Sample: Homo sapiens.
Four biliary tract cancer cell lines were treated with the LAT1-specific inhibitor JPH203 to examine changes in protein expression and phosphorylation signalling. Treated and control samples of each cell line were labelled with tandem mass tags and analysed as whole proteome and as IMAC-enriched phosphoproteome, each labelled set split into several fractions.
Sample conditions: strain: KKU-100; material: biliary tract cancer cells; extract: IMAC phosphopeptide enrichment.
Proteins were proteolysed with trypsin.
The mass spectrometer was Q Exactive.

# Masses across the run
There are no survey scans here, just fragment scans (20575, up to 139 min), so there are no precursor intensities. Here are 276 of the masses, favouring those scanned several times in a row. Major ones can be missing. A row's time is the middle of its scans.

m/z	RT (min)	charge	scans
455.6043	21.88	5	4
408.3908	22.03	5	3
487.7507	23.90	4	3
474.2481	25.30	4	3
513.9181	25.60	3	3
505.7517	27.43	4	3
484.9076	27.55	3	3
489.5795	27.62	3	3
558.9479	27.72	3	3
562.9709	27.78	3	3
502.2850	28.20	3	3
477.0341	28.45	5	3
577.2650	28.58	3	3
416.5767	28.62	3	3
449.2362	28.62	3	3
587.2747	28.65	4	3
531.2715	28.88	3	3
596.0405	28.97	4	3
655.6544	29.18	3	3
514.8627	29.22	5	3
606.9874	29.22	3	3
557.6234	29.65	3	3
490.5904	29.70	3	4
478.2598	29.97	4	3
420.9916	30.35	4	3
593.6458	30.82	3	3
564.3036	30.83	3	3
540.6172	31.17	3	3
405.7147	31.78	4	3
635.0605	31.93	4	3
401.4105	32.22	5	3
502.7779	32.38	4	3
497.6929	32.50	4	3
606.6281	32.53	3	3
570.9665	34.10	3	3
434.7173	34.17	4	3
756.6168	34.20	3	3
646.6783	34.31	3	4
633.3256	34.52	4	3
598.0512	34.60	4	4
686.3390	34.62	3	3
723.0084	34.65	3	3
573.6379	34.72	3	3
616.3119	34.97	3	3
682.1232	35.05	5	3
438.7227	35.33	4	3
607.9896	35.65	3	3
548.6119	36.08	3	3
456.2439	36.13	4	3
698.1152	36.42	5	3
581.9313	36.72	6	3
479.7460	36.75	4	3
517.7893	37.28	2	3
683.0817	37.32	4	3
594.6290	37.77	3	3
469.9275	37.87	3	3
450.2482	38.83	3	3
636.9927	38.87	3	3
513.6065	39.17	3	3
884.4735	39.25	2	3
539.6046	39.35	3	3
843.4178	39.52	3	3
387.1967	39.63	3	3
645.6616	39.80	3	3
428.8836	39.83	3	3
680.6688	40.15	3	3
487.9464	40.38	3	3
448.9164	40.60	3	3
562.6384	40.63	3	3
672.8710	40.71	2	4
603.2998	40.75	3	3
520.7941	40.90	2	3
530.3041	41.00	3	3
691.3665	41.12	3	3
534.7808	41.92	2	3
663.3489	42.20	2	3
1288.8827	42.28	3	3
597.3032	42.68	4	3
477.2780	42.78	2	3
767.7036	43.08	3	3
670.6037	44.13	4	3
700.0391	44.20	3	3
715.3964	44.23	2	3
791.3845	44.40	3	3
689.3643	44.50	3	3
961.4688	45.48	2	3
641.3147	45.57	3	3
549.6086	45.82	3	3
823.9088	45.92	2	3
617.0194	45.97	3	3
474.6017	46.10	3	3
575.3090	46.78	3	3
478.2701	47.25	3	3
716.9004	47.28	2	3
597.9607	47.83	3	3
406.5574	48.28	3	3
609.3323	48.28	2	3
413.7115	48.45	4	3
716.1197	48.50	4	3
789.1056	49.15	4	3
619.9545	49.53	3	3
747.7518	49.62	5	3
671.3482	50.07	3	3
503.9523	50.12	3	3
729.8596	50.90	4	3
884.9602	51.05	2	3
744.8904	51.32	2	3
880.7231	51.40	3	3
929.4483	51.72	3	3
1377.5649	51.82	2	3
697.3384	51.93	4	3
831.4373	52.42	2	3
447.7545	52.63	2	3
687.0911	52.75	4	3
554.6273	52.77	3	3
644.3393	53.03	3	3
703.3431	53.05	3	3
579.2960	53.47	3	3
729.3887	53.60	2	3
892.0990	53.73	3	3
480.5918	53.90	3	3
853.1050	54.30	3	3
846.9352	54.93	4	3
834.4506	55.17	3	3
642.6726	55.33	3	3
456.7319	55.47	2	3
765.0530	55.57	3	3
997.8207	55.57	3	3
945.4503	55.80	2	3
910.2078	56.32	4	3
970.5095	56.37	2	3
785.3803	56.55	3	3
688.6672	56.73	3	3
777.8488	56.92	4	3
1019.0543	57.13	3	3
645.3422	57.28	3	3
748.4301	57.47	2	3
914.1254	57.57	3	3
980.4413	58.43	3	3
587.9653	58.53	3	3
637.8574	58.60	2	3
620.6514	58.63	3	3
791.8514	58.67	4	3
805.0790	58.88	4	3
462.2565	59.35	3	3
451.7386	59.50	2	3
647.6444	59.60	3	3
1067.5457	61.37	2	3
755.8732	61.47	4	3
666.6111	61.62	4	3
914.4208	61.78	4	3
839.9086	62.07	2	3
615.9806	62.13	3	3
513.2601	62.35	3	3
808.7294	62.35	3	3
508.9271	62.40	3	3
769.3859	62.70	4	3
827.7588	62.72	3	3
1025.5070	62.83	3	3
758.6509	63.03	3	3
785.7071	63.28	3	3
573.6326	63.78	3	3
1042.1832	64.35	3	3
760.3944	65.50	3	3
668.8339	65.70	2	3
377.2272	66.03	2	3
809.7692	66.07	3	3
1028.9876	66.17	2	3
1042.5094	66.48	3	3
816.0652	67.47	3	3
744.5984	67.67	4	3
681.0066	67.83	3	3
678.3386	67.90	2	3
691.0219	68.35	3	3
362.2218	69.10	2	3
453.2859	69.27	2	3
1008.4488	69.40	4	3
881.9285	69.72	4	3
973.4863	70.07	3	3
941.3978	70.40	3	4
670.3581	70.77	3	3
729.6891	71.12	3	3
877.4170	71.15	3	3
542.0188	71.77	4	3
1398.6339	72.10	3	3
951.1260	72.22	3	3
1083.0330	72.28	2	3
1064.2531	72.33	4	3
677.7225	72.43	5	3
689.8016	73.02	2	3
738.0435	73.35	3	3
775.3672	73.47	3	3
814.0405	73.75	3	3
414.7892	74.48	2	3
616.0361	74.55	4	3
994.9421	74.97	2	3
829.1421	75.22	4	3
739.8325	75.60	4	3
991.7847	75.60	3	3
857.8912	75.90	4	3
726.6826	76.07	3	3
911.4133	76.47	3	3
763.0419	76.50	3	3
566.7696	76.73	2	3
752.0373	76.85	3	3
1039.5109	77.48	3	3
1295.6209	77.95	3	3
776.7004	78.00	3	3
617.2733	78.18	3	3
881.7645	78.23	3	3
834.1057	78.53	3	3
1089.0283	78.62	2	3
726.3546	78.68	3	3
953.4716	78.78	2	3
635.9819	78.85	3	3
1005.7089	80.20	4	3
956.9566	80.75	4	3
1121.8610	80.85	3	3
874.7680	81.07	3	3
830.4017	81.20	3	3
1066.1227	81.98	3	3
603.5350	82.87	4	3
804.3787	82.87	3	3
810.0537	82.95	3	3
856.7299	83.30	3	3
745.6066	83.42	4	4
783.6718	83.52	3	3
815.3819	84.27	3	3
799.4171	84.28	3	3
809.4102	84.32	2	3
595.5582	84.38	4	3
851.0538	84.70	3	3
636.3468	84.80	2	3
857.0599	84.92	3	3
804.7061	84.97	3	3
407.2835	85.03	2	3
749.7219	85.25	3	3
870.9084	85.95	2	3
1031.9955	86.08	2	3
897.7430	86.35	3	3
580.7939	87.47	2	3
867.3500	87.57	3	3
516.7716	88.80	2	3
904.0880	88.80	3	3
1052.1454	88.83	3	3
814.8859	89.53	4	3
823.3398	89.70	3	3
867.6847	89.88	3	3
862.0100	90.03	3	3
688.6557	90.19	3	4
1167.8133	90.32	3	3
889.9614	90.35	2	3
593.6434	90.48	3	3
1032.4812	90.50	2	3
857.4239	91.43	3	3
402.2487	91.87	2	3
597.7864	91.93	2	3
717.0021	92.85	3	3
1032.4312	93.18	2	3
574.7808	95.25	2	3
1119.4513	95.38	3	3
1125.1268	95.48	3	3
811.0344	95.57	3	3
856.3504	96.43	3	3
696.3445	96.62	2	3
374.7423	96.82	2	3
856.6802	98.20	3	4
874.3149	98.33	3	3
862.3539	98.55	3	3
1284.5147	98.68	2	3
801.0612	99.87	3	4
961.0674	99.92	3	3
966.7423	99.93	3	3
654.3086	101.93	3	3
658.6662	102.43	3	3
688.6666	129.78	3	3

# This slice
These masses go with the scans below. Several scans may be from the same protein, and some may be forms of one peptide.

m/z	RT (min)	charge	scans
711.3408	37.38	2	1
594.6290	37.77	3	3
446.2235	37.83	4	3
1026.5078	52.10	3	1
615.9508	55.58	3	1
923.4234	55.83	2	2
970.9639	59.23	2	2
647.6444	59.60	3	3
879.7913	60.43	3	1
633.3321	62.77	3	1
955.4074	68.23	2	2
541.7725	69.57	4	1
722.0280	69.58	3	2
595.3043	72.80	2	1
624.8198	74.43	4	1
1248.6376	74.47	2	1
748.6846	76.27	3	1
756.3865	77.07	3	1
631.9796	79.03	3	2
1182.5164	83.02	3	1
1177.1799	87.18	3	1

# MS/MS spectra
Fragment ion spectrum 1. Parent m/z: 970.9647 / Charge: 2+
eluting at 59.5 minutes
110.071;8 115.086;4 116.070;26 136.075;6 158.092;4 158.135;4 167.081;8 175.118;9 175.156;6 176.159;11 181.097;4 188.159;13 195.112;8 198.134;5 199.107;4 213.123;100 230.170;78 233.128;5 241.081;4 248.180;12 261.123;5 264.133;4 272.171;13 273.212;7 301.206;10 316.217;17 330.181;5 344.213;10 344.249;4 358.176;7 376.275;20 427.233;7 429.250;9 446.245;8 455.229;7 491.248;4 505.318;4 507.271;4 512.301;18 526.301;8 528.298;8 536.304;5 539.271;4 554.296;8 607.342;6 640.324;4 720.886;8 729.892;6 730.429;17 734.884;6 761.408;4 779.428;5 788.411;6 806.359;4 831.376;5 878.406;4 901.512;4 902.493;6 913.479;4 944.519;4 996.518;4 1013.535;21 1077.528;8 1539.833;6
Call: (+229.16)-NM(+15.99)TPYRS(+79.97)PPPYVPP
ID confidence: leaning
Alternative assignments: (+229.16)-NM(+15.99)T(+79.97)PYRSPPPYVPP (doubtful)
Source protein: Dystroglycan 1 (DAG1, Q14118)
Fragment assignments (first sequence): y1 at 116.070 | imm. Y at 136.075 | y2-H2O at 195.112 | y2 at 213.123 | tag ion at 230.170 | a1 at 316.217 | b1 at 344.213 | PPY internal at 358.176 | PPPY internal at 455.229 | b2 at 491.248 | b3-CH4SO at 528.298 | b7-H3PO4++ at 539.271 | PPPYV internal at 554.296 | b5-CH4SO at 788.411 | b11-H2O++ at 806.359 | b6-CH4SO at 944.519 | b7-H3PO4 at 1077.528

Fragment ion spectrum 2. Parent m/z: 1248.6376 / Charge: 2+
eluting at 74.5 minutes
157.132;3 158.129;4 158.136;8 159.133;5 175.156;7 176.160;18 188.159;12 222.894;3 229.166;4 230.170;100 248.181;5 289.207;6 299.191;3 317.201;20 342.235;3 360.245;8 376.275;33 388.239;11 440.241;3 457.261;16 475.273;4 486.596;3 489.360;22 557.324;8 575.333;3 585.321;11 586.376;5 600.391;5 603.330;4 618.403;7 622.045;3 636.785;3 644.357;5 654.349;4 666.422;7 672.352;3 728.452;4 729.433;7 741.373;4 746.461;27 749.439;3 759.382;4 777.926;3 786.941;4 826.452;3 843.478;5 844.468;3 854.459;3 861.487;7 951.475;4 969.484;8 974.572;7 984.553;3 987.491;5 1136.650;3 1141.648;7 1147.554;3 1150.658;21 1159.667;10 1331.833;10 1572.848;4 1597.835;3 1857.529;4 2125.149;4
Call: (+229.16)-SASQS(+79.97)S(+79.97)LDK(+229.16)LDQELK(+229.16)
ID confidence: confident
Source protein: C-Jun-amino-terminal kinase-interacting protein 4 (SPAG9, O60271)
Fragment assignments: tag ion at 230.170 | a1 at 289.207 | b1 at 317.201 | a2 at 360.245 | y1 at 376.275 | b2 at 388.239 | b3-H2O at 457.261 | b3 at 475.273 | y2 at 489.360 | a4 at 575.333 | b4-H2O at 585.321 | LDK(+229.16) internal at 586.376 | y3-H2O at 600.391 | b4 at 603.330 | y3 at 618.403 | y7++ at 666.422 | b5-H3PO4 at 672.352 | y4-H2O at 728.452 | y4-NH3 at 729.433 | y4 at 746.461 | y5-H2O at 843.478 | y5-NH3 at 844.468 | y5 at 861.487 | y6 at 974.572 | y7 at 1331.833

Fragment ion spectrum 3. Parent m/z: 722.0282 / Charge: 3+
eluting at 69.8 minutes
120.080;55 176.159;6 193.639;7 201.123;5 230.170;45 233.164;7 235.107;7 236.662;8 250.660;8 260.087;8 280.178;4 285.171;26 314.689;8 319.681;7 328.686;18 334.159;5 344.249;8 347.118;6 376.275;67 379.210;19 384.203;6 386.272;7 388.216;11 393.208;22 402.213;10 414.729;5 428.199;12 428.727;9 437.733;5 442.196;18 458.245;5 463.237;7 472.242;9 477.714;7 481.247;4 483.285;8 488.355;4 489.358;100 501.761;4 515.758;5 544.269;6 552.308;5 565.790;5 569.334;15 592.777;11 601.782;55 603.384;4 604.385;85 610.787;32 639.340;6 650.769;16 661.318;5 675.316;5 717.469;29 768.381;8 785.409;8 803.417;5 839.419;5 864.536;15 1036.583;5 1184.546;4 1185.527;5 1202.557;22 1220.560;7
Call: (+229.16)-RNS(+79.97)SEASSGDFLDLK(+229.16)
ID confidence: confident
Source protein: Jupiter microtubule associated homolog 1 (JPT1, Q9UK76)
Fragment assignments: imm. F at 120.080 | b1++ at 193.639 | tag ion at 230.170 | b2++ at 250.660 | SGD internal at 260.087 | b3-H3PO4++ at 285.171 | b4-H3PO4++ at 328.686 | b3++ at 334.159 | SSGD internal at 347.118 | y1 at 376.275 | b1 at 386.272 | b5-H3PO4++ at 393.208 | b6-H3PO4++ at 428.727 | b5++ at 442.196 | b7-H3PO4++ at 472.242 | b6++ at 477.714 | b2-NH3 at 483.285 | y2 at 489.358 | b8-H3PO4++ at 515.758 | b9-H3PO4++ at 544.269 | b3-H3PO4 at 569.334 | b10-H3PO4++ at 601.782 | y3 at 604.385 | b10++ at 650.769 | b11-H3PO4++ at 675.316 | y4 at 717.469 | b5-H3PO4 at 785.409 | y5 at 864.536 | y7 at 1036.583 | b10-H3PO4 at 1202.557

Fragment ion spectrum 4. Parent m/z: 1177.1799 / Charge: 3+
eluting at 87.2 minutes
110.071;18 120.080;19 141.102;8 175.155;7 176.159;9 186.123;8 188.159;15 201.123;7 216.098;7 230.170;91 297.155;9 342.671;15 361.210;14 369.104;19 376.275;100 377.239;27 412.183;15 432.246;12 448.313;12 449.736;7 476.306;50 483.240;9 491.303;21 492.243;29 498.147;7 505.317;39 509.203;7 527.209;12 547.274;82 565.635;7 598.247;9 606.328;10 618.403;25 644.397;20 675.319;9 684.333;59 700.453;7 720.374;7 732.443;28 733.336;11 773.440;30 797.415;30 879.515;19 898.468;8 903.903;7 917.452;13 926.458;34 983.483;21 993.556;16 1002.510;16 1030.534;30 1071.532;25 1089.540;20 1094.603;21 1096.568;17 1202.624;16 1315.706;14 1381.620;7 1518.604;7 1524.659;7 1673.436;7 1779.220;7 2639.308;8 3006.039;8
Call: (+229.16)-MADHLEGLS(+79.97)S(+79.97)DDEETSTDITNFNLEK(+229.16)
ID confidence: doubtful
Alternative assignments: (+229.16)-MADHLEGLSSDDEETS(+79.97)T(+79.97)DITNFNLEK(+229.16) (doubtful); (+229.16)-MADHLEGLSS(+79.97)DDEETS(+79.97)TDITNFNLEK(+229.16) (doubtful); (+229.16)-MADHLEGLSS(+79.97)DDEETST(+79.97)DITNFNLEK(+229.16) (doubtful)
Source protein: PAX3- and PAX7-binding protein 1 (PAXBP1, Q9Y5B6), if the peptide is right
Fragment assignments (first sequence): imm. H at 110.071 | imm. F at 120.080 | TN internal at 216.098 | tag ion at 230.170 | b4++ at 342.671 | b1 at 361.210 | y1 at 376.275 | b2 at 432.246 | b7-H2O++ at 483.240 | b7++ at 492.243 | y2 at 505.317 | b3 at 547.274 | y3 at 618.403 | b4 at 684.333 | y4 at 732.443 | b5 at 797.415 | y5 at 879.515 | a6 at 898.468 | b6 at 926.458 | b7 at 983.483 | y6 at 993.556 | y7 at 1094.603 | b8 at 1096.568

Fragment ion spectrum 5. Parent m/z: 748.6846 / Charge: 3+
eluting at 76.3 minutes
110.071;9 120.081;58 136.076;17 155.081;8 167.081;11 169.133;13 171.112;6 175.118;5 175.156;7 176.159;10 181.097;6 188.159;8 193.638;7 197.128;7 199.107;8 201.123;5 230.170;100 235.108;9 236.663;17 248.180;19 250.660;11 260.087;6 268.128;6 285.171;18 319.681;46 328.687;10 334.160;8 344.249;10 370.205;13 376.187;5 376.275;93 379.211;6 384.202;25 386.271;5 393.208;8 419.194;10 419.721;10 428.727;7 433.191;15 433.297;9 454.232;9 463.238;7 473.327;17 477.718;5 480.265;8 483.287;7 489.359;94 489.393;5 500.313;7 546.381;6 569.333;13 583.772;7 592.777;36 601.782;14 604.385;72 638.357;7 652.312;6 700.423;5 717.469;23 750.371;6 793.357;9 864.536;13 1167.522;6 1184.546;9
Against scan 3, this peptide measures about 79.97 Da heavier. The peaks in common include scan 3's b2++, b3++, b6++, y1, y2, y3, y4 and y5.
Call: (+229.16)-RNS(+79.97)SEAS(+79.97)SGDFLDLK(+229.16)
ID confidence: tentative
Alternative assignments: (+229.16)-RNS(+79.97)SEASS(+79.97)GDFLDLK(+229.16) (tentative)
Source protein: Jupiter microtubule associated homolog 1 (JPT1, Q9UK76)
Fragment assignments (first sequence): imm. F at 120.081 | b1++ at 193.638 | tag ion at 230.170 | b2++ at 250.660 | SGD internal at 260.087 | b3-H3PO4++ at 285.171 | b4-H3PO4++ at 328.687 | b3++ at 334.160 | DFL internal at 376.187 | y1 at 376.275 | b1 at 386.271 | b5-H3PO4++ at 393.208 | b6-H3PO4++ at 428.727 | b5-H2O++ at 433.191 | b6++ at 477.718 | b2-NH3 at 483.287 | y2 at 489.359 | b2 at 500.313 | b3-H3PO4 at 569.333 | y3 at 604.385 | y4 at 717.469 | y5 at 864.536

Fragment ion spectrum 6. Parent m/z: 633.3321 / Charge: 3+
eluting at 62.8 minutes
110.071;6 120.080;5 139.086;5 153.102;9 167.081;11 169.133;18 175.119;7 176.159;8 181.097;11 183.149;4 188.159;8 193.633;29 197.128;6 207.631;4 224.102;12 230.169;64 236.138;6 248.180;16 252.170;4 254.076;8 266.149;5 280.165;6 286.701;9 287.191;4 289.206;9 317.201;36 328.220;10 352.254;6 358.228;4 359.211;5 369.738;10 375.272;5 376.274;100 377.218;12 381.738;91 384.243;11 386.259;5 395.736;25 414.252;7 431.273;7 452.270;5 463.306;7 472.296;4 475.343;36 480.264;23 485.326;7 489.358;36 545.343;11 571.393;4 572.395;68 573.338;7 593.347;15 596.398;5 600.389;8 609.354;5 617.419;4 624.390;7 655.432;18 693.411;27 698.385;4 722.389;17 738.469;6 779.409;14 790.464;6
Call: (+229.16)-SPPLS(+79.97)PVGTT(+79.97)PVK(+229.16)
ID confidence: fairly confident
Source protein: Ashwin (C2orf49, Q9BVC5)
Fragment assignments: tag ion at 230.169 | y3++ at 286.701 | a1 at 289.206 | b1 at 317.201 | y4-H3PO4++ at 328.220 | y1 at 376.274 | a2 at 386.259 | b2 at 414.252 | y2 at 475.343 | y3 at 572.395 | a4 at 596.398 | b4 at 624.390 | y4-H3PO4 at 655.432 | b5-H3PO4 at 693.411 | b6-H3PO4 at 790.464

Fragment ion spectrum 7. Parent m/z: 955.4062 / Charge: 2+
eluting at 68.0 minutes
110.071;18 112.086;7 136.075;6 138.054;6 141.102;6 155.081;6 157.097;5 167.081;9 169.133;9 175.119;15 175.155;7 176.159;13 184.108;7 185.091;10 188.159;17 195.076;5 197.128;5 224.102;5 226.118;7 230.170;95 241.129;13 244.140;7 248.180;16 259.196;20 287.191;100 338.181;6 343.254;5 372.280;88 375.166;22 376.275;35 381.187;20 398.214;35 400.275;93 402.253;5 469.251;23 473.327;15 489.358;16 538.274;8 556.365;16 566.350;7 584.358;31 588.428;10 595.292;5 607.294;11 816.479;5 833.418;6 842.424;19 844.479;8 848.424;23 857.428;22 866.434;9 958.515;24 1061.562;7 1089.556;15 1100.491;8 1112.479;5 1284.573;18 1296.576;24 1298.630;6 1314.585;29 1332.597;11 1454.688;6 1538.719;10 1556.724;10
Call: (+229.16)-GLPSPYNMSS(+79.97)APGS(+79.97)R
ID confidence: leaning
Alternative assignments: (+229.16)-GLPSPYNMS(+79.97)SAPGS(+79.97)R (doubtful)
Source protein: Desmoplakin (DSP, P15924)
Fragment assignments (first sequence): imm. R-NH3 at 112.086 | imm. Y at 136.075 | PG internal at 155.081 | PS-CO internal at 157.097 | PS-H2O internal at 167.081 | y1 at 175.119 | PS internal at 185.091 | APG internal at 226.118 | tag ion at 230.170 | y2-H3PO4 at 244.140 | a1 at 259.196 | b1 at 287.191 | a2 at 372.280 | PYN internal at 375.166 | y4-H3PO4 at 398.214 | b2 at 400.275 | y5-H3PO4 at 469.251 | a4 at 556.365 | b4-H2O at 566.350 | b4 at 584.358 | a6 at 816.479 | b6 at 844.479 | b7 at 958.515 | a8 at 1061.562 | b8 at 1089.556

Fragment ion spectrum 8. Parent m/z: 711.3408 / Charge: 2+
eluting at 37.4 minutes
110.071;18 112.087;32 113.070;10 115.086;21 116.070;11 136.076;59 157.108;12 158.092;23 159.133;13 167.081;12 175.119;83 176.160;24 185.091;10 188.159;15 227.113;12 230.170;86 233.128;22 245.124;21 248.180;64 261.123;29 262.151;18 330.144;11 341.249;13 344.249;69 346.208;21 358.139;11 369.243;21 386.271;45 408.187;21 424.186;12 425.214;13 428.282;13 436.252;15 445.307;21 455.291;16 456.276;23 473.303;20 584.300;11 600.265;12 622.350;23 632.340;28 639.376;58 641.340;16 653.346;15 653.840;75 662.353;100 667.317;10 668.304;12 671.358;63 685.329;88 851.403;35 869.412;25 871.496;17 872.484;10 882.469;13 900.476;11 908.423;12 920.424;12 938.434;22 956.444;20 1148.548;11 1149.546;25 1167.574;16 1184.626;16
Call: (+229.16)-RSPS(+79.97)PYYSR
ID confidence: fairly confident
Source protein: Transformer-2 protein homolog alpha (TRA2A, Q13595) (or a close relative)
Fragment assignments: imm. R-NH3 at 112.087 | imm. Y at 136.076 | y1-H2O at 157.108 | y1-NH3 at 158.092 | SP-H2O internal at 167.081 | y1 at 175.119 | SP internal at 185.091 | tag ion at 230.170 | PY-CO internal at 233.128 | y2-NH3 at 245.124 | PY internal at 261.123 | y2 at 262.151 | b1 at 386.271 | y3-NH3 at 408.187 | PYY internal at 424.186 | y3 at 425.214 | a2 at 445.307 | b2-H2O at 455.291 | b2-NH3 at 456.276 | b2 at 473.303 | b4-H3PO4 at 639.376 | precursor-H3PO4++ at 662.353 | y5-H2O at 667.317 | y5-NH3 at 668.304 | y5 at 685.329 | y7-H3PO4 at 851.403 | y8-H3PO4 at 938.434

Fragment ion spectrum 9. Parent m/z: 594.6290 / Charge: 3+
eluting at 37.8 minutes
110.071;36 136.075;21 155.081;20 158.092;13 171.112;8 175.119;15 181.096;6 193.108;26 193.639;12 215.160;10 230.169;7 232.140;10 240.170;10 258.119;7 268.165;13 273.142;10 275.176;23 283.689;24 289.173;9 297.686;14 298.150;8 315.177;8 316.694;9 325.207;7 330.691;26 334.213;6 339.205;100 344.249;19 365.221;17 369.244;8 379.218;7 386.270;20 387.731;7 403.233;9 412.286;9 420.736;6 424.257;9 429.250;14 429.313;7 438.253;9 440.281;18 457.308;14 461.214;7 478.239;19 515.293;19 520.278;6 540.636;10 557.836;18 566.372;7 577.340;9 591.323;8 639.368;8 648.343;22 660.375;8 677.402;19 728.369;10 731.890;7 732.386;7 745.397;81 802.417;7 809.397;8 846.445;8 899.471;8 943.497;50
Call: (+229.16)-RAHT(+79.97)PTPGIYM(+15.99)GR
ID confidence: confident
Source protein: Transformer-2 protein homolog alpha (TRA2A, Q13595)
Fragment assignments: imm. H at 110.071 | imm. Y at 136.075 | y1-NH3 at 158.092 | y1 at 175.119 | b1++ at 193.639 | tag ion at 230.169 | y2 at 232.140 | PGI internal at 268.165 | b3-NH3++ at 289.173 | b3++ at 297.686 | y3-CH4SO at 315.177 | b4-H3PO4++ at 339.205 | b1 at 386.270 | b5-H3PO4++ at 387.731 | a2 at 429.313 | b6-H3PO4++ at 438.253 | b2-NH3 at 440.281 | b2 at 457.308 | b6-H2O++ at 478.239 | b8-H3PO4++ at 515.293 | a3 at 566.372 | b3-NH3 at 577.340 | y5-CH4SO at 591.323 | y6-CH4SO at 648.343 | b4-H3PO4 at 677.402 | y7-CH4SO at 745.397 | y7 at 809.397 | y8-CH4SO at 846.445 | y9-CH4SO at 943.497

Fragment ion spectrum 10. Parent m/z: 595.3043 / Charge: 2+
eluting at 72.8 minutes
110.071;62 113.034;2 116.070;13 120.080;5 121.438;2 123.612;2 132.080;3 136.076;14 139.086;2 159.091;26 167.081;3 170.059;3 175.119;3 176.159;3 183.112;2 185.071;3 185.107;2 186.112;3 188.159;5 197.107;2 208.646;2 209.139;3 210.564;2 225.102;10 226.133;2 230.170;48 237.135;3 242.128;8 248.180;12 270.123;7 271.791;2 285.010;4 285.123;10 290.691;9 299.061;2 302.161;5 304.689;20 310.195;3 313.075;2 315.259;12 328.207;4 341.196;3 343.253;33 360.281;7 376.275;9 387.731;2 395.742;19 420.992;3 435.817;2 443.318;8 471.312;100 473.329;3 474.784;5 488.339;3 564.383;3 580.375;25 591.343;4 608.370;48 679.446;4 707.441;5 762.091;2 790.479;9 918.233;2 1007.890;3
Call: (+229.16)-IQHVT(+79.97)WP
ID confidence: confident
Source protein: Ashwin (C2orf49, Q9BVC5)
Fragment assignments: imm. H at 110.071 | y1 at 116.070 | imm. W at 159.091 | HV-CO internal at 209.139 | tag ion at 230.170 | HV internal at 237.135 | a1 at 315.259 | b1 at 343.253 | b5-H3PO4++ at 395.742 | a2 at 443.318 | b2 at 471.312 | a3 at 580.375 | b3-NH3 at 591.343 | b3 at 608.370 | a4 at 679.446 | b4 at 707.441 | b5-H3PO4 at 790.479

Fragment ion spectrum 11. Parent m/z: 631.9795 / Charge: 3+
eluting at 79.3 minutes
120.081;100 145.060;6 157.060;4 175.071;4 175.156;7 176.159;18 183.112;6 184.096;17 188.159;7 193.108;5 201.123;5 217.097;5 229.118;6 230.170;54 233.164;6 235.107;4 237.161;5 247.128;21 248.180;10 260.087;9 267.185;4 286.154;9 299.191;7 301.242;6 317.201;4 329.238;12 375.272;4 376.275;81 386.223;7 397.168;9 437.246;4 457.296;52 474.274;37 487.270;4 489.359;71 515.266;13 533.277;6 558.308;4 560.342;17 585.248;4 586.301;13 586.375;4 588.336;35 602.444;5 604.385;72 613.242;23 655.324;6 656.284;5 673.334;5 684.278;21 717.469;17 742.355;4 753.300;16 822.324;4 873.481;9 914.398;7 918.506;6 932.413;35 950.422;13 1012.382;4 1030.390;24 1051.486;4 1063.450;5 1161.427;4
Compared with scan 3, this peptide measures about 270.15 Da lighter. The peaks in common include scan 3's y1, y2, y3 and y4.
Call: (+229.16)-SS(+79.97)EASSGDFLDLK(+229.16)
ID confidence: leaning
Alternative assignments: (+229.16)-S(+79.97)SEASSGDFLDLK(+229.16) (doubtful)
Source protein: Jupiter microtubule associated homolog 1 (JPT1, Q9UK76)
Fragment assignments (first sequence): imm. F at 120.081 | SG internal at 145.060 | SS-H2O internal at 157.060 | SS internal at 175.071 | LD-CO internal at 201.123 | LD internal at 229.118 | tag ion at 230.170 | SGD internal at 260.087 | b1 at 317.201 | y1 at 376.275 | b2-H3PO4 at 386.223 | y2 at 489.359 | b3-H3PO4 at 515.266 | a3 at 585.248 | b4-H3PO4 at 586.301 | y3-H2O at 586.375 | y3 at 604.385 | b3 at 613.242 | a4 at 656.284 | b5-H3PO4 at 673.334 | b4 at 684.278 | y4 at 717.469 | b5-H2O at 753.300 | b8-H3PO4 at 932.413 | b8-H2O at 1012.382 | b8 at 1030.390

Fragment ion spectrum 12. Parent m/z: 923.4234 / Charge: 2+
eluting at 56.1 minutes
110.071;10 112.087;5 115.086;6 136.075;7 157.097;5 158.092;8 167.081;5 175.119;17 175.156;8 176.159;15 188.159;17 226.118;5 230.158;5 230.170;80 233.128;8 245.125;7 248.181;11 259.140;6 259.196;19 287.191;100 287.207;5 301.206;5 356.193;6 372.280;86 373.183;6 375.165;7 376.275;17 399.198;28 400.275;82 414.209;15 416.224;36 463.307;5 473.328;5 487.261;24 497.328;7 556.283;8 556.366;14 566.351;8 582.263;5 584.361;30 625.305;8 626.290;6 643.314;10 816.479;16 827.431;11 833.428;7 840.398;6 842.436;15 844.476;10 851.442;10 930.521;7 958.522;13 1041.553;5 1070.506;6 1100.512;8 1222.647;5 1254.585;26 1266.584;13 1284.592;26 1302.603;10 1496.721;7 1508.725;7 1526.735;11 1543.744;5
Call: (+229.16)-GLPSPYNM(+15.99)SS(+79.97)APGSR
ID confidence: fairly confident
Alternative assignments: (+229.16)-GLPSPYNM(+15.99)S(+79.97)SAPGSR (doubtful)
Source protein: Desmoplakin (DSP, P15924)
Fragment assignments (first sequence): imm. R-NH3 at 112.087 | imm. Y at 136.075 | y1-NH3 at 158.092 | y1 at 175.119 | APG internal at 226.118 | tag ion at 230.170 | y2-NH3 at 245.125 | a1 at 259.196 | b1 at 287.191 | a2 at 372.280 | PYN internal at 375.165 | y4-NH3 at 399.198 | b2 at 400.275 | y4 at 416.224 | y5 at 487.261 | b3 at 497.328 | y6-H3PO4 at 556.283 | a4 at 556.366 | b4-H2O at 566.351 | b4 at 584.361 | y7-H3PO4 at 643.314 | a6 at 816.479 | b6 at 844.476 | a7 at 930.521 | b7 at 958.522 | b8-CH4SO at 1041.553

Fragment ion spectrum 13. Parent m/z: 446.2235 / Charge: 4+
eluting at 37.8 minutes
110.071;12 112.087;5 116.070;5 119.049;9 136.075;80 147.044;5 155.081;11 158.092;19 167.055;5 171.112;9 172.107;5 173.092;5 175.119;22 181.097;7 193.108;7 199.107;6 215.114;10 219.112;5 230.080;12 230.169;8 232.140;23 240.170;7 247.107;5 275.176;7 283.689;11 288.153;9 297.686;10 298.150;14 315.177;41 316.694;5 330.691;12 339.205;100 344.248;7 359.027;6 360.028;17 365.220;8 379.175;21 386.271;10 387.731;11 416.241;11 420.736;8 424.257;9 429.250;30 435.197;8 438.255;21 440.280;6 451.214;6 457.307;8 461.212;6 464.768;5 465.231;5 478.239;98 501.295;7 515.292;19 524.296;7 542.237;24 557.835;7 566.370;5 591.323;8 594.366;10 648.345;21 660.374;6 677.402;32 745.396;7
Same neutral mass as scan 9, at another charge and at about the same time. Recurring here: scan 9's b1, b2, b3++, y1 and y2.
Call: (+229.16)-RAHT(+79.97)PTPGIYM(+15.99)GR
ID confidence: confident
Source protein: Transformer-2 protein homolog alpha (TRA2A, Q13595)
Fragment assignments: imm. H at 110.071 | imm. R-NH3 at 112.087 | imm. Y at 136.075 | PG internal at 155.081 | y1-NH3 at 158.092 | GI internal at 171.112 | y1 at 175.119 | PT-H2O internal at 181.097 | PT internal at 199.107 | y2-NH3 at 215.114 | tag ion at 230.169 | y2 at 232.140 | b3++ at 297.686 | y3-CH4SO at 315.177 | b4-H3PO4++ at 339.205 | y3 at 379.175 | b1 at 386.271 | b5-H3PO4++ at 387.731 | b6-H3PO4++ at 438.255 | b2-NH3 at 440.280 | b2 at 457.307 | b6-H2O++ at 478.239 | b8-H3PO4++ at 515.292 | y4 at 542.237 | a3 at 566.370 | y5-CH4SO at 591.323 | b3 at 594.366 | y6-CH4SO at 648.345 | b4-H3PO4 at 677.402 | y7-CH4SO at 745.396

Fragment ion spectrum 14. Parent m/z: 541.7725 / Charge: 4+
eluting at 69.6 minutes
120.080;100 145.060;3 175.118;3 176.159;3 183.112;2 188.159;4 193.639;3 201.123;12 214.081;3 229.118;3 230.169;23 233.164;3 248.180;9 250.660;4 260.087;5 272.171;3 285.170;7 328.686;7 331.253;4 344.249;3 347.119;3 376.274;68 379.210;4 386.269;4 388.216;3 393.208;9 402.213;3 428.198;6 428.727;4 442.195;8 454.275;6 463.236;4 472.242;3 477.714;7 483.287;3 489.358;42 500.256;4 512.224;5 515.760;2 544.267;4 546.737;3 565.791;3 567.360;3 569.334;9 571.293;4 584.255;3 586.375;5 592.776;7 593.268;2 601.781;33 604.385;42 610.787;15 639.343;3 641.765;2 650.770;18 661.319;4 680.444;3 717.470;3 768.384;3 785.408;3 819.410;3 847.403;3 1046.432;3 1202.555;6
Same neutral mass as scan 3, at another charge and at about the same time. Recurring here: that scan's b2++, b5++, b6++, b10++, y1, y2, y3 and y4.
Call: (+229.16)-RNS(+79.97)SEASSGDFLDLK(+229.16)
ID confidence: fairly confident
Source protein: Jupiter microtubule associated homolog 1 (JPT1, Q9UK76)
Fragment assignments: imm. F at 120.080 | SG internal at 145.060 | b1++ at 193.639 | LD-CO internal at 201.123 | LD internal at 229.118 | tag ion at 230.169 | b2++ at 250.660 | SGD internal at 260.087 | b3-H3PO4++ at 285.170 | b4-H3PO4++ at 328.686 | SSGD internal at 347.119 | y1 at 376.274 | b1 at 386.269 | b5-H3PO4++ at 393.208 | b6-H3PO4++ at 428.727 | b5++ at 442.195 | b7-H3PO4++ at 472.242 | b6++ at 477.714 | b2-NH3 at 483.287 | y2 at 489.358 | b7-H2O++ at 512.224 | b8-H3PO4++ at 515.760 | b9-H3PO4++ at 544.267 | b3-H3PO4 at 569.334 | b9-H2O++ at 584.255 | y3-H2O at 586.375 | b10-H3PO4++ at 601.781 | y3 at 604.385 | b10-H2O++ at 641.765 | b10++ at 650.770 | y4 at 717.470 | b5-H3PO4 at 785.408 | b10-H3PO4 at 1202.555

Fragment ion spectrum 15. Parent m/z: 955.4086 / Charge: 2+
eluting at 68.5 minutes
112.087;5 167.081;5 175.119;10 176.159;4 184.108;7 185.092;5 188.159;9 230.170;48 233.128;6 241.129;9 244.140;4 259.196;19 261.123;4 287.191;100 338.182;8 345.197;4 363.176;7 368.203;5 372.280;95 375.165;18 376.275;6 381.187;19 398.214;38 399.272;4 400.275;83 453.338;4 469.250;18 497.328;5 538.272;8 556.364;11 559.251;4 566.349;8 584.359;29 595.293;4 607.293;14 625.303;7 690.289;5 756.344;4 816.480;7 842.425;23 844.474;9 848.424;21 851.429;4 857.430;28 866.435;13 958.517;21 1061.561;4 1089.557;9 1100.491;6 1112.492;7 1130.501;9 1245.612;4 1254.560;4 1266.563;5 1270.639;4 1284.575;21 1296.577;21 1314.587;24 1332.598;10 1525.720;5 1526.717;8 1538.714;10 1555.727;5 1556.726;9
Compared with scan 12, this peptide measures about 63.97 Da heavier. Shared peaks include scan 12's b1, b2, b3, b4, b6, b7 and y1.
Call: (+229.16)-GLPSPYNMSS(+79.97)APGS(+79.97)R
ID confidence: leaning
Alternative assignments: (+229.16)-GLPSPYNMS(+79.97)SAPGS(+79.97)R (doubtful)
Source protein: Desmoplakin (DSP, P15924)
Fragment assignments (first sequence): imm. R-NH3 at 112.087 | PS-H2O internal at 167.081 | y1 at 175.119 | PS internal at 185.092 | tag ion at 230.170 | PY-CO internal at 233.128 | y2-H3PO4 at 244.140 | a1 at 259.196 | PY internal at 261.123 | b1 at 287.191 | a2 at 372.280 | PYN internal at 375.165 | y4-H3PO4 at 398.214 | b2 at 400.275 | y5-H3PO4 at 469.250 | b3 at 497.328 | a4 at 556.364 | PSPYN internal at 559.251 | b4-H2O at 566.349 | b4 at 584.359 | PSPYNM internal at 690.289 | a6 at 816.480 | b6 at 844.474 | b7 at 958.517 | a8 at 1061.561 | b8 at 1089.557 | b10-H3PO4 at 1245.612

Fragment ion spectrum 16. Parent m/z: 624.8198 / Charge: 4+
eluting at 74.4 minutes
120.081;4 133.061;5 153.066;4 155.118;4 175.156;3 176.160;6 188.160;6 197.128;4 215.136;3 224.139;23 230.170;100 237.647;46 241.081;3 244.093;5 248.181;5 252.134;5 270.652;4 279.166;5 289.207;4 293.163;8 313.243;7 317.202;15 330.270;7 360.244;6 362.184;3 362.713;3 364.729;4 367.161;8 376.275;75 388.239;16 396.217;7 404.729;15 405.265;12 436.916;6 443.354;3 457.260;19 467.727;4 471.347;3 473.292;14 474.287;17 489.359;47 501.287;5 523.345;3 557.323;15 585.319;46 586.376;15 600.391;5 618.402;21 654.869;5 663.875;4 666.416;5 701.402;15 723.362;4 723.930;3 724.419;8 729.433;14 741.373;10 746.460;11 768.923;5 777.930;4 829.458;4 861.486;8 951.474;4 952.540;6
The same neutral mass as scan 2, at another charge and at about the same time. A modification may sit on another residue here, which would move the fragments between the two sites. The peaks in common include scan 2's b1, b2, y1, y2, y3, y4, y5 and y7++.
Call: (+229.16)-SAS(+79.97)QSS(+79.97)LDK(+229.16)LDQELK(+229.16)
ID confidence: leaning
Alternative assignments: (+229.16)-SAS(+79.97)QS(+79.97)SLDK(+229.16)LDQELK(+229.16) (doubtful)
Source protein: C-Jun-amino-terminal kinase-interacting protein 4 (SPAG9, O60271)
Fragment assignments (first sequence): tag ion at 230.170 | a1 at 289.207 | b1 at 317.202 | a2 at 360.244 | y4-H2O++ at 364.729 | y1 at 376.275 | b2 at 388.239 | b3-H3PO4 at 457.260 | y2-H2O at 471.347 | y2 at 489.359 | b4-H3PO4 at 585.319 | LDK(+229.16) internal at 586.376 | y3-H2O at 600.391 | y3 at 618.402 | y7++ at 666.416 | DK(+229.16)LD internal at 701.402 | y8++ at 723.930 | y4-NH3 at 729.433 | y4 at 746.460 | y5 at 861.486

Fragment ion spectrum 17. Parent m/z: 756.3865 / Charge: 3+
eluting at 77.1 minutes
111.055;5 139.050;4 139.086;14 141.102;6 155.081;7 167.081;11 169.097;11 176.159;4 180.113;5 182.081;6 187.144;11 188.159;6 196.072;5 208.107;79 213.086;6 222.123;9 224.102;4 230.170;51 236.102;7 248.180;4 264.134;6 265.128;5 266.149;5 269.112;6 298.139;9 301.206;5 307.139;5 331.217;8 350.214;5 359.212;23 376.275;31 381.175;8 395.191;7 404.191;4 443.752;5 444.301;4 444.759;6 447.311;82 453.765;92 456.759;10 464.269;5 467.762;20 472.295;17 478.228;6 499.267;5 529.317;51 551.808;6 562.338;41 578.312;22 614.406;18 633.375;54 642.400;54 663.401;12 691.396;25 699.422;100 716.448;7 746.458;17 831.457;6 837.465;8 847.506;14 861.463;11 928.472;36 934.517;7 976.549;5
Call: (+229.16)-ELGLGC(+57.02)S(+79.97)PPAETLADAK(+229.16)
ID confidence: confident
Source protein: Katanin-interacting protein (KATNIP, O60303)
Fragment assignments: PA-CO internal at 141.102 | PA internal at 169.097 | tag ion at 230.170 | PPA internal at 266.149 | PAE internal at 298.139 | a1 at 331.217 | b1 at 359.212 | y1 at 376.275 | PPAE internal at 395.191 | a2 at 444.301 | y2 at 447.311 | b2 at 472.295 | b3 at 529.317 | y3 at 562.338 | a4 at 614.406 | y4 at 633.375 | b4 at 642.400 | b5 at 699.422 | y5 at 746.458 | y6 at 847.506 | b7-H3PO4 at 928.472 | y7 at 976.549

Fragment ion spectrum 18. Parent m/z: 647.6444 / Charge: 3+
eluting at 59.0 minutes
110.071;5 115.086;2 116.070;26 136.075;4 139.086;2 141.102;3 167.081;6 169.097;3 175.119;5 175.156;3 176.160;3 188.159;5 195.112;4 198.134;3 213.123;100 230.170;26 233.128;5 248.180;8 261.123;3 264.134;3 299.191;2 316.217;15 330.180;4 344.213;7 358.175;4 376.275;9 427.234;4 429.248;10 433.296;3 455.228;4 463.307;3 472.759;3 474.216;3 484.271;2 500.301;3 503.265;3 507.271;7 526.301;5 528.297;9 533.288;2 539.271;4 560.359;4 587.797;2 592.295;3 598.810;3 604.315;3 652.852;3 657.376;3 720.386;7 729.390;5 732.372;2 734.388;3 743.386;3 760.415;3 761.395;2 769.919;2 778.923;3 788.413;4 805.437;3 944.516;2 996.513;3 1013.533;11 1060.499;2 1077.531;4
Call: (+229.16)-NM(+15.99)TPYRS(+79.97)PPPYVPP
ID confidence: leaning
Alternative assignments: (+229.16)-NM(+15.99)T(+79.97)PYRSPPPYVPP (doubtful)
Source protein: Dystroglycan 1 (DAG1, Q14118)
Fragment assignments (first sequence): y1 at 116.070 | imm. Y at 136.075 | y2-H2O at 195.112 | y2 at 213.123 | tag ion at 230.170 | PY-CO internal at 233.128 | PY internal at 261.123 | a1 at 316.217 | b1 at 344.213 | PPY internal at 358.175 | PPPY internal at 455.228 | b2-NH3 at 474.216 | b3-CH4SO at 528.297 | b7-H3PO4++ at 539.271 | b8-H3PO4++ at 587.797 | b3 at 592.295 | b5-CH4SO at 788.413 | b6-CH4SO at 944.516 | b7-H3PO4 at 1077.531

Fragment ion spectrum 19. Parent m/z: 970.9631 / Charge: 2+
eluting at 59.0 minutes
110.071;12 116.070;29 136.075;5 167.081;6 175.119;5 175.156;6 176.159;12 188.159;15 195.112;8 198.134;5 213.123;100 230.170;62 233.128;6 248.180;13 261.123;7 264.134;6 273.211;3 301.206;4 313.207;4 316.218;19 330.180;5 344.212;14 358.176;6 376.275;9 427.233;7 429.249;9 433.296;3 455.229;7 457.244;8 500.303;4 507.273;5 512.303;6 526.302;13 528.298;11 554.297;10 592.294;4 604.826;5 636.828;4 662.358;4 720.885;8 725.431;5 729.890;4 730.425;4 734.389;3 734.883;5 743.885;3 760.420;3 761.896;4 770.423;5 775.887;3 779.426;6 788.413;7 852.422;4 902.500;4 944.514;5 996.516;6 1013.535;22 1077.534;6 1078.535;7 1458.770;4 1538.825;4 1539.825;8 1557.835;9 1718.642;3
Call: (+229.16)-NM(+15.99)TPYRS(+79.97)PPPYVPP
ID confidence: fairly confident
Source protein: Dystroglycan 1 (DAG1, Q14118)
Fragment assignments: y1 at 116.070 | imm. Y at 136.075 | y2-H2O at 195.112 | y2 at 213.123 | tag ion at 230.170 | a1 at 316.218 | b1 at 344.212 | PPY internal at 358.176 | PPPY internal at 455.229 | y4-H2O at 457.244 | b3-CH4SO at 528.298 | PPPYV internal at 554.297 | b3 at 592.294 | b5-CH4SO at 788.413 | b6-CH4SO at 944.514 | b7-H3PO4 at 1077.534 | b7-H3PO4 isotope at 1078.535

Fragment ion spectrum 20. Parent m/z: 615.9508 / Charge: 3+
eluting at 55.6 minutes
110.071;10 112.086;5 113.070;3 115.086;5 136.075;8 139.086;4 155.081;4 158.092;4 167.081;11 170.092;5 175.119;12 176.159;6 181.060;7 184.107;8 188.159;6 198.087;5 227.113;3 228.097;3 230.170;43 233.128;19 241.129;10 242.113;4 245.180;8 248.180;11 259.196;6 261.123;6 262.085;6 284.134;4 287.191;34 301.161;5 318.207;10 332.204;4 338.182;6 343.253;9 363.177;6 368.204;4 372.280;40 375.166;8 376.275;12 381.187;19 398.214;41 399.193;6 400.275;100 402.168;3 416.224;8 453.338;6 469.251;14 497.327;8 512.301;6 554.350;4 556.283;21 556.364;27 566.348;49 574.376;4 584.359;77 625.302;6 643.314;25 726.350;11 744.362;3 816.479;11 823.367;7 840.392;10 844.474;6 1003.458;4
The same neutral mass as scan 12, in a different charge state. A modification may sit on another residue here, which would move the fragments between the two sites. Shared peaks include that scan's b1, b2, b3, b4, b6 and y1.
Call: (+229.16)-GLPSPYNM(+15.99)SSAPGS(+79.97)R
ID confidence: fairly confident
Source protein: Desmoplakin (DSP, P15924)
Fragment assignments: imm. R-NH3 at 112.086 | imm. Y at 136.075 | PG internal at 155.081 | y1-NH3 at 158.092 | y1 at 175.119 | tag ion at 230.170 | PY-CO internal at 233.128 | a1 at 259.196 | PY internal at 261.123 | NM(+15.99) internal at 262.085 | b1 at 287.191 | y3-H3PO4 at 301.161 | a2 at 372.280 | PYN internal at 375.166 | y4-H3PO4 at 398.214 | b2 at 400.275 | y5-H3PO4 at 469.251 | b3 at 497.327 | y6-H3PO4 at 556.283 | a4 at 556.364 | b4-H2O at 566.348 | b4 at 584.359 | y7-H3PO4 at 643.314 | a6 at 816.479 | b6 at 844.474

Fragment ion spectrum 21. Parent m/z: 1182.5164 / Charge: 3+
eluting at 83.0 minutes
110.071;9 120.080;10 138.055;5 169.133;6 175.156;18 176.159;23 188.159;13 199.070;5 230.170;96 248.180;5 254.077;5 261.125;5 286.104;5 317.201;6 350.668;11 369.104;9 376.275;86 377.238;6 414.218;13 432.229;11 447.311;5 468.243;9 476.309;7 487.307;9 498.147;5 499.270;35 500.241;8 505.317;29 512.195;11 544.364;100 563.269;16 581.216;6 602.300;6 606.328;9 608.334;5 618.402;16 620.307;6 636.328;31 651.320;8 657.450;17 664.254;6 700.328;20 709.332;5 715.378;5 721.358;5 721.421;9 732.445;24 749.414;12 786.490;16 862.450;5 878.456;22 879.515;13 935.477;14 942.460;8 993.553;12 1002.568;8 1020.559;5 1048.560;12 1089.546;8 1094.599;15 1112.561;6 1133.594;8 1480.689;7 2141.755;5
Call: (+229.16)-M(+15.99)ADHLEGLS(+79.97)S(+79.97)DDEETSTDITNFNLEK(+229.16)
ID confidence: doubtful
Alternative assignments: (+229.16)-M(+15.99)ADHLEGLSSDDEETS(+79.97)T(+79.97)DITNFNLEK(+229.16) (doubtful); (+229.16)-M(+15.99)ADHLEGLSS(+79.97)DDEETS(+79.97)TDITNFNLEK(+229.16) (doubtful); (+229.16)-M(+15.99)ADHLEGLSS(+79.97)DDEETST(+79.97)DITNFNLEK(+229.16) (doubtful)
Source protein: PAX3- and PAX7-binding protein 1 (PAXBP1, Q9Y5B6), if the peptide is right
Fragment assignments (first sequence): imm. H at 110.071 | imm. F at 120.080 | tag ion at 230.170 | b4++ at 350.668 | y1 at 376.275 | y2-H2O at 487.307 | b3-CH4SO at 499.270 | b7++ at 500.241 | y2 at 505.317 | b3 at 563.269 | y3 at 618.402 | b4-CH4SO at 636.328 | b4 at 700.328 | y4 at 732.445 | b5-CH4SO at 749.414 | b6-CH4SO at 878.456 | y5 at 879.515 | y14++ at 935.477 | b6 at 942.460 | y6 at 993.553 | b8-CH4SO at 1048.560 | y7 at 1094.599 | b8 at 1112.561

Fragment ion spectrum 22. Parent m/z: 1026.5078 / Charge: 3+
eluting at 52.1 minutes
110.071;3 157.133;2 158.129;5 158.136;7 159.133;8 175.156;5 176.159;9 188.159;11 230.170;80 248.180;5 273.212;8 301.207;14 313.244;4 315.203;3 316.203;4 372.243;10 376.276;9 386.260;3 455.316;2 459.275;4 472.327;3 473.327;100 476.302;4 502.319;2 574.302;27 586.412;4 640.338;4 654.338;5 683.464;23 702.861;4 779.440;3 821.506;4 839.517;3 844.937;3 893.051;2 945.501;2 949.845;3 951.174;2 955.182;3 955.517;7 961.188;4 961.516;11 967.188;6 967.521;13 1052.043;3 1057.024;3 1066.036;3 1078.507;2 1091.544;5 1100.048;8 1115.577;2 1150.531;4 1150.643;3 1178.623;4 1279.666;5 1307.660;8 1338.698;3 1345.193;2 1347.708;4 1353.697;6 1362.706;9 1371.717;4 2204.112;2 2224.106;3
Call: (+229.16)-AASDSC(+57.02)K(+229.16)EPVANS(+79.97)RESS(+79.97)PLPK(+229.16)
ID confidence: leaning
Alternative assignments: (+229.16)-AASDSC(+57.02)K(+229.16)EPVANS(+79.97)RES(+79.97)SPLPK(+229.16) (doubtful); (+229.16)-AASDSC(+57.02)K(+229.16)EPVANSRES(+79.97)S(+79.97)PLPK(+229.16) (doubtful)
Source protein: Zinc finger protein 532 (ZNF532, Q9HCE3)
Fragment assignments (first sequence): tag ion at 230.170 | a1 at 273.212 | b1 at 301.207 | b2 at 372.243 | y1 at 376.276 | y2-H2O at 455.316 | b3 at 459.275 | y2 at 473.327 | b4 at 574.302 | y3 at 586.412 | b8++ at 654.338 | y4 at 683.464 | b9++ at 702.861 | y6-H3PO4 at 839.517 | b12++ at 844.937 | b7 at 1178.623 | a8 at 1279.666 | b8 at 1307.660

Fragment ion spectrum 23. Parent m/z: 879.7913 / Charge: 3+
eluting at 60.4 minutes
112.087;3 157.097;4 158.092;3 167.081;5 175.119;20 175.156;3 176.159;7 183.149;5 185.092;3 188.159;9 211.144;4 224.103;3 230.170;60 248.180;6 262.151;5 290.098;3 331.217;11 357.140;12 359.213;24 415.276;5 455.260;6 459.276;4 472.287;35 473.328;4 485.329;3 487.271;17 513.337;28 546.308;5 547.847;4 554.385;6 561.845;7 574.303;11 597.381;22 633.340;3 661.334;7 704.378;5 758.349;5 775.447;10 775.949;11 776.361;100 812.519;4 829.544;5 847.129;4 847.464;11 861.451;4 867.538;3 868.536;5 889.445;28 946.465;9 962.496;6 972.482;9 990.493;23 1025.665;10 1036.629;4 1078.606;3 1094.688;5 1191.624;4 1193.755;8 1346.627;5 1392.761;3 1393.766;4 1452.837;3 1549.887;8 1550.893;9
Call: (+229.16)-EQSSDLTPSGDVS(+79.97)PVK(+229.16)PLSR
ID confidence: confident
Source protein: Microprocessor complex subunit DGCR8 (DGCR8, Q8WYQ5)
Fragment assignments: imm. R-NH3 at 112.087 | PS-CO internal at 157.097 | y1-NH3 at 158.092 | PS-H2O internal at 167.081 | y1 at 175.119 | PL-CO internal at 183.149 | PS internal at 185.092 | PL internal at 211.144 | tag ion at 230.170 | y2 at 262.151 | SSD internal at 290.098 | a1 at 331.217 | PSGD internal at 357.140 | b1 at 359.213 | y5++ at 415.276 | y4-NH3 at 455.260 | a2 at 459.276 | y4 at 472.287 | b2 at 487.271 | y7++ at 513.337 | a3 at 546.308 | y8-H3PO4++ at 547.847 | PVK(+229.16) internal at 554.385 | b3 at 574.303 | y9-H3PO4++ at 597.381 | a4 at 633.340 | b4 at 661.334 | b5-H2O at 758.349 | y13-H3PO4++ at 775.447 | y13-H3PO4++ isotope at 775.949 | b5 at 776.361 | y5-NH3 at 812.519 | y5 at 829.544 | precursor-H3PO4+++ at 847.129 | precursor-H3PO4+++ isotope at 847.464 | a6 at 861.451 | b6 at 889.445 | a7 at 962.496 | b7-H2O at 972.482 | b7 at 990.493 | y7 at 1025.665 | y8-H3PO4 at 1094.688 | y9-H3PO4 at 1193.755 | b11 at 1346.627 | y12-H3PO4 at 1452.837 | y13-H3PO4 at 1549.887 | y13-H3PO4 isotope at 1550.893

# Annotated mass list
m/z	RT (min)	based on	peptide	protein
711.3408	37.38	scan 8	(+229.16)-RSPS(+79.97)PYYSR	TRA2A (or a close relative)
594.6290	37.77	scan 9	(+229.16)-RAHT(+79.97)PTPGIYM(+15.99)GR	TRA2A
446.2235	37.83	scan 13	(+229.16)-RAHT(+79.97)PTPGIYM(+15.99)GR	TRA2A
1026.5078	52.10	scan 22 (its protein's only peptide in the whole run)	(+229.16)-AASDSC(+57.02)K(+229.16)EPVANS(+79.97)RESS(+79.97)PLPK(+229.16) (site uncertain)	ZNF532 (rests on one peptide)
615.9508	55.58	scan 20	(+229.16)-GLPSPYNM(+15.99)SSAPGS(+79.97)R	DSP
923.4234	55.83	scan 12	(+229.16)-GLPSPYNM(+15.99)SS(+79.97)APGSR (site uncertain)	DSP
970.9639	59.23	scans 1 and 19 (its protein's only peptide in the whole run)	(+229.16)-NM(+15.99)TPYRS(+79.97)PPPYVPP	DAG1 (rests on one peptide)
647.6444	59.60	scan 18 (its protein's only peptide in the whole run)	(+229.16)-NM(+15.99)TPYRS(+79.97)PPPYVPP (site uncertain)	DAG1 (rests on one peptide)
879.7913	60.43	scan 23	(+229.16)-EQSSDLTPSGDVS(+79.97)PVK(+229.16)PLSR	DGCR8
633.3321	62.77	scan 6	(+229.16)-SPPLS(+79.97)PVGTT(+79.97)PVK(+229.16)	C2orf49
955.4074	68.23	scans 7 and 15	(+229.16)-GLPSPYNMSS(+79.97)APGS(+79.97)R (site uncertain)	DSP
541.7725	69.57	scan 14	(+229.16)-RNS(+79.97)SEASSGDFLDLK(+229.16)	JPT1
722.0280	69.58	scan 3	(+229.16)-RNS(+79.97)SEASSGDFLDLK(+229.16)	JPT1
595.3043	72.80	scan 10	(+229.16)-IQHVT(+79.97)WP	C2orf49
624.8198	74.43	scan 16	(+229.16)-SAS(+79.97)QSS(+79.97)LDK(+229.16)LDQELK(+229.16) (site uncertain)	SPAG9
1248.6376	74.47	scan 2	(+229.16)-SASQS(+79.97)S(+79.97)LDK(+229.16)LDQELK(+229.16)	SPAG9
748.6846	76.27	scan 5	(+229.16)-RNS(+79.97)SEAS(+79.97)SGDFLDLK(+229.16) (site uncertain)	JPT1
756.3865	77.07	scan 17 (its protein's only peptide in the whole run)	(+229.16)-ELGLGC(+57.02)S(+79.97)PPAETLADAK(+229.16)	KATNIP (rests on one peptide)
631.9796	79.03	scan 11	(+229.16)-SS(+79.97)EASSGDFLDLK(+229.16) (site uncertain)	JPT1
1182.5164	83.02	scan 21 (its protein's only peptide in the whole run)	(+229.16)-M(+15.99)ADHLEGLS(+79.97)S(+79.97)DDEETSTDITNFNLEK(+229.16) (only a guess)	PAXBP1, if the peptide is right (rests on one peptide)
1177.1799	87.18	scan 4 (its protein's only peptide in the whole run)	(+229.16)-MADHLEGLS(+79.97)S(+79.97)DDEETSTDITNFNLEK(+229.16) (only a guess)	PAXBP1, if the peptide is right (rests on one peptide)

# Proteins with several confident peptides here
- Scans 3, 5, 11 and 14: 2 peptides of Jupiter microtubule associated homolog 1 (JPT1, Q9UK76). These scans cover residues 85-99 of its 154 residues.
- Scans 6 and 10: 2 peptides of Ashwin (C2orf49, Q9BVC5). These scans cover residues 189-201 and 226-232 of its 232 residues.
- Scans 8, 9 and 13: 2 peptides of Transformer-2 protein homolog alpha (TRA2A, Q13595). These scans cover residues 199-211 and 259-267 of its 282 residues. 1 of the peptides could also come from a close relative.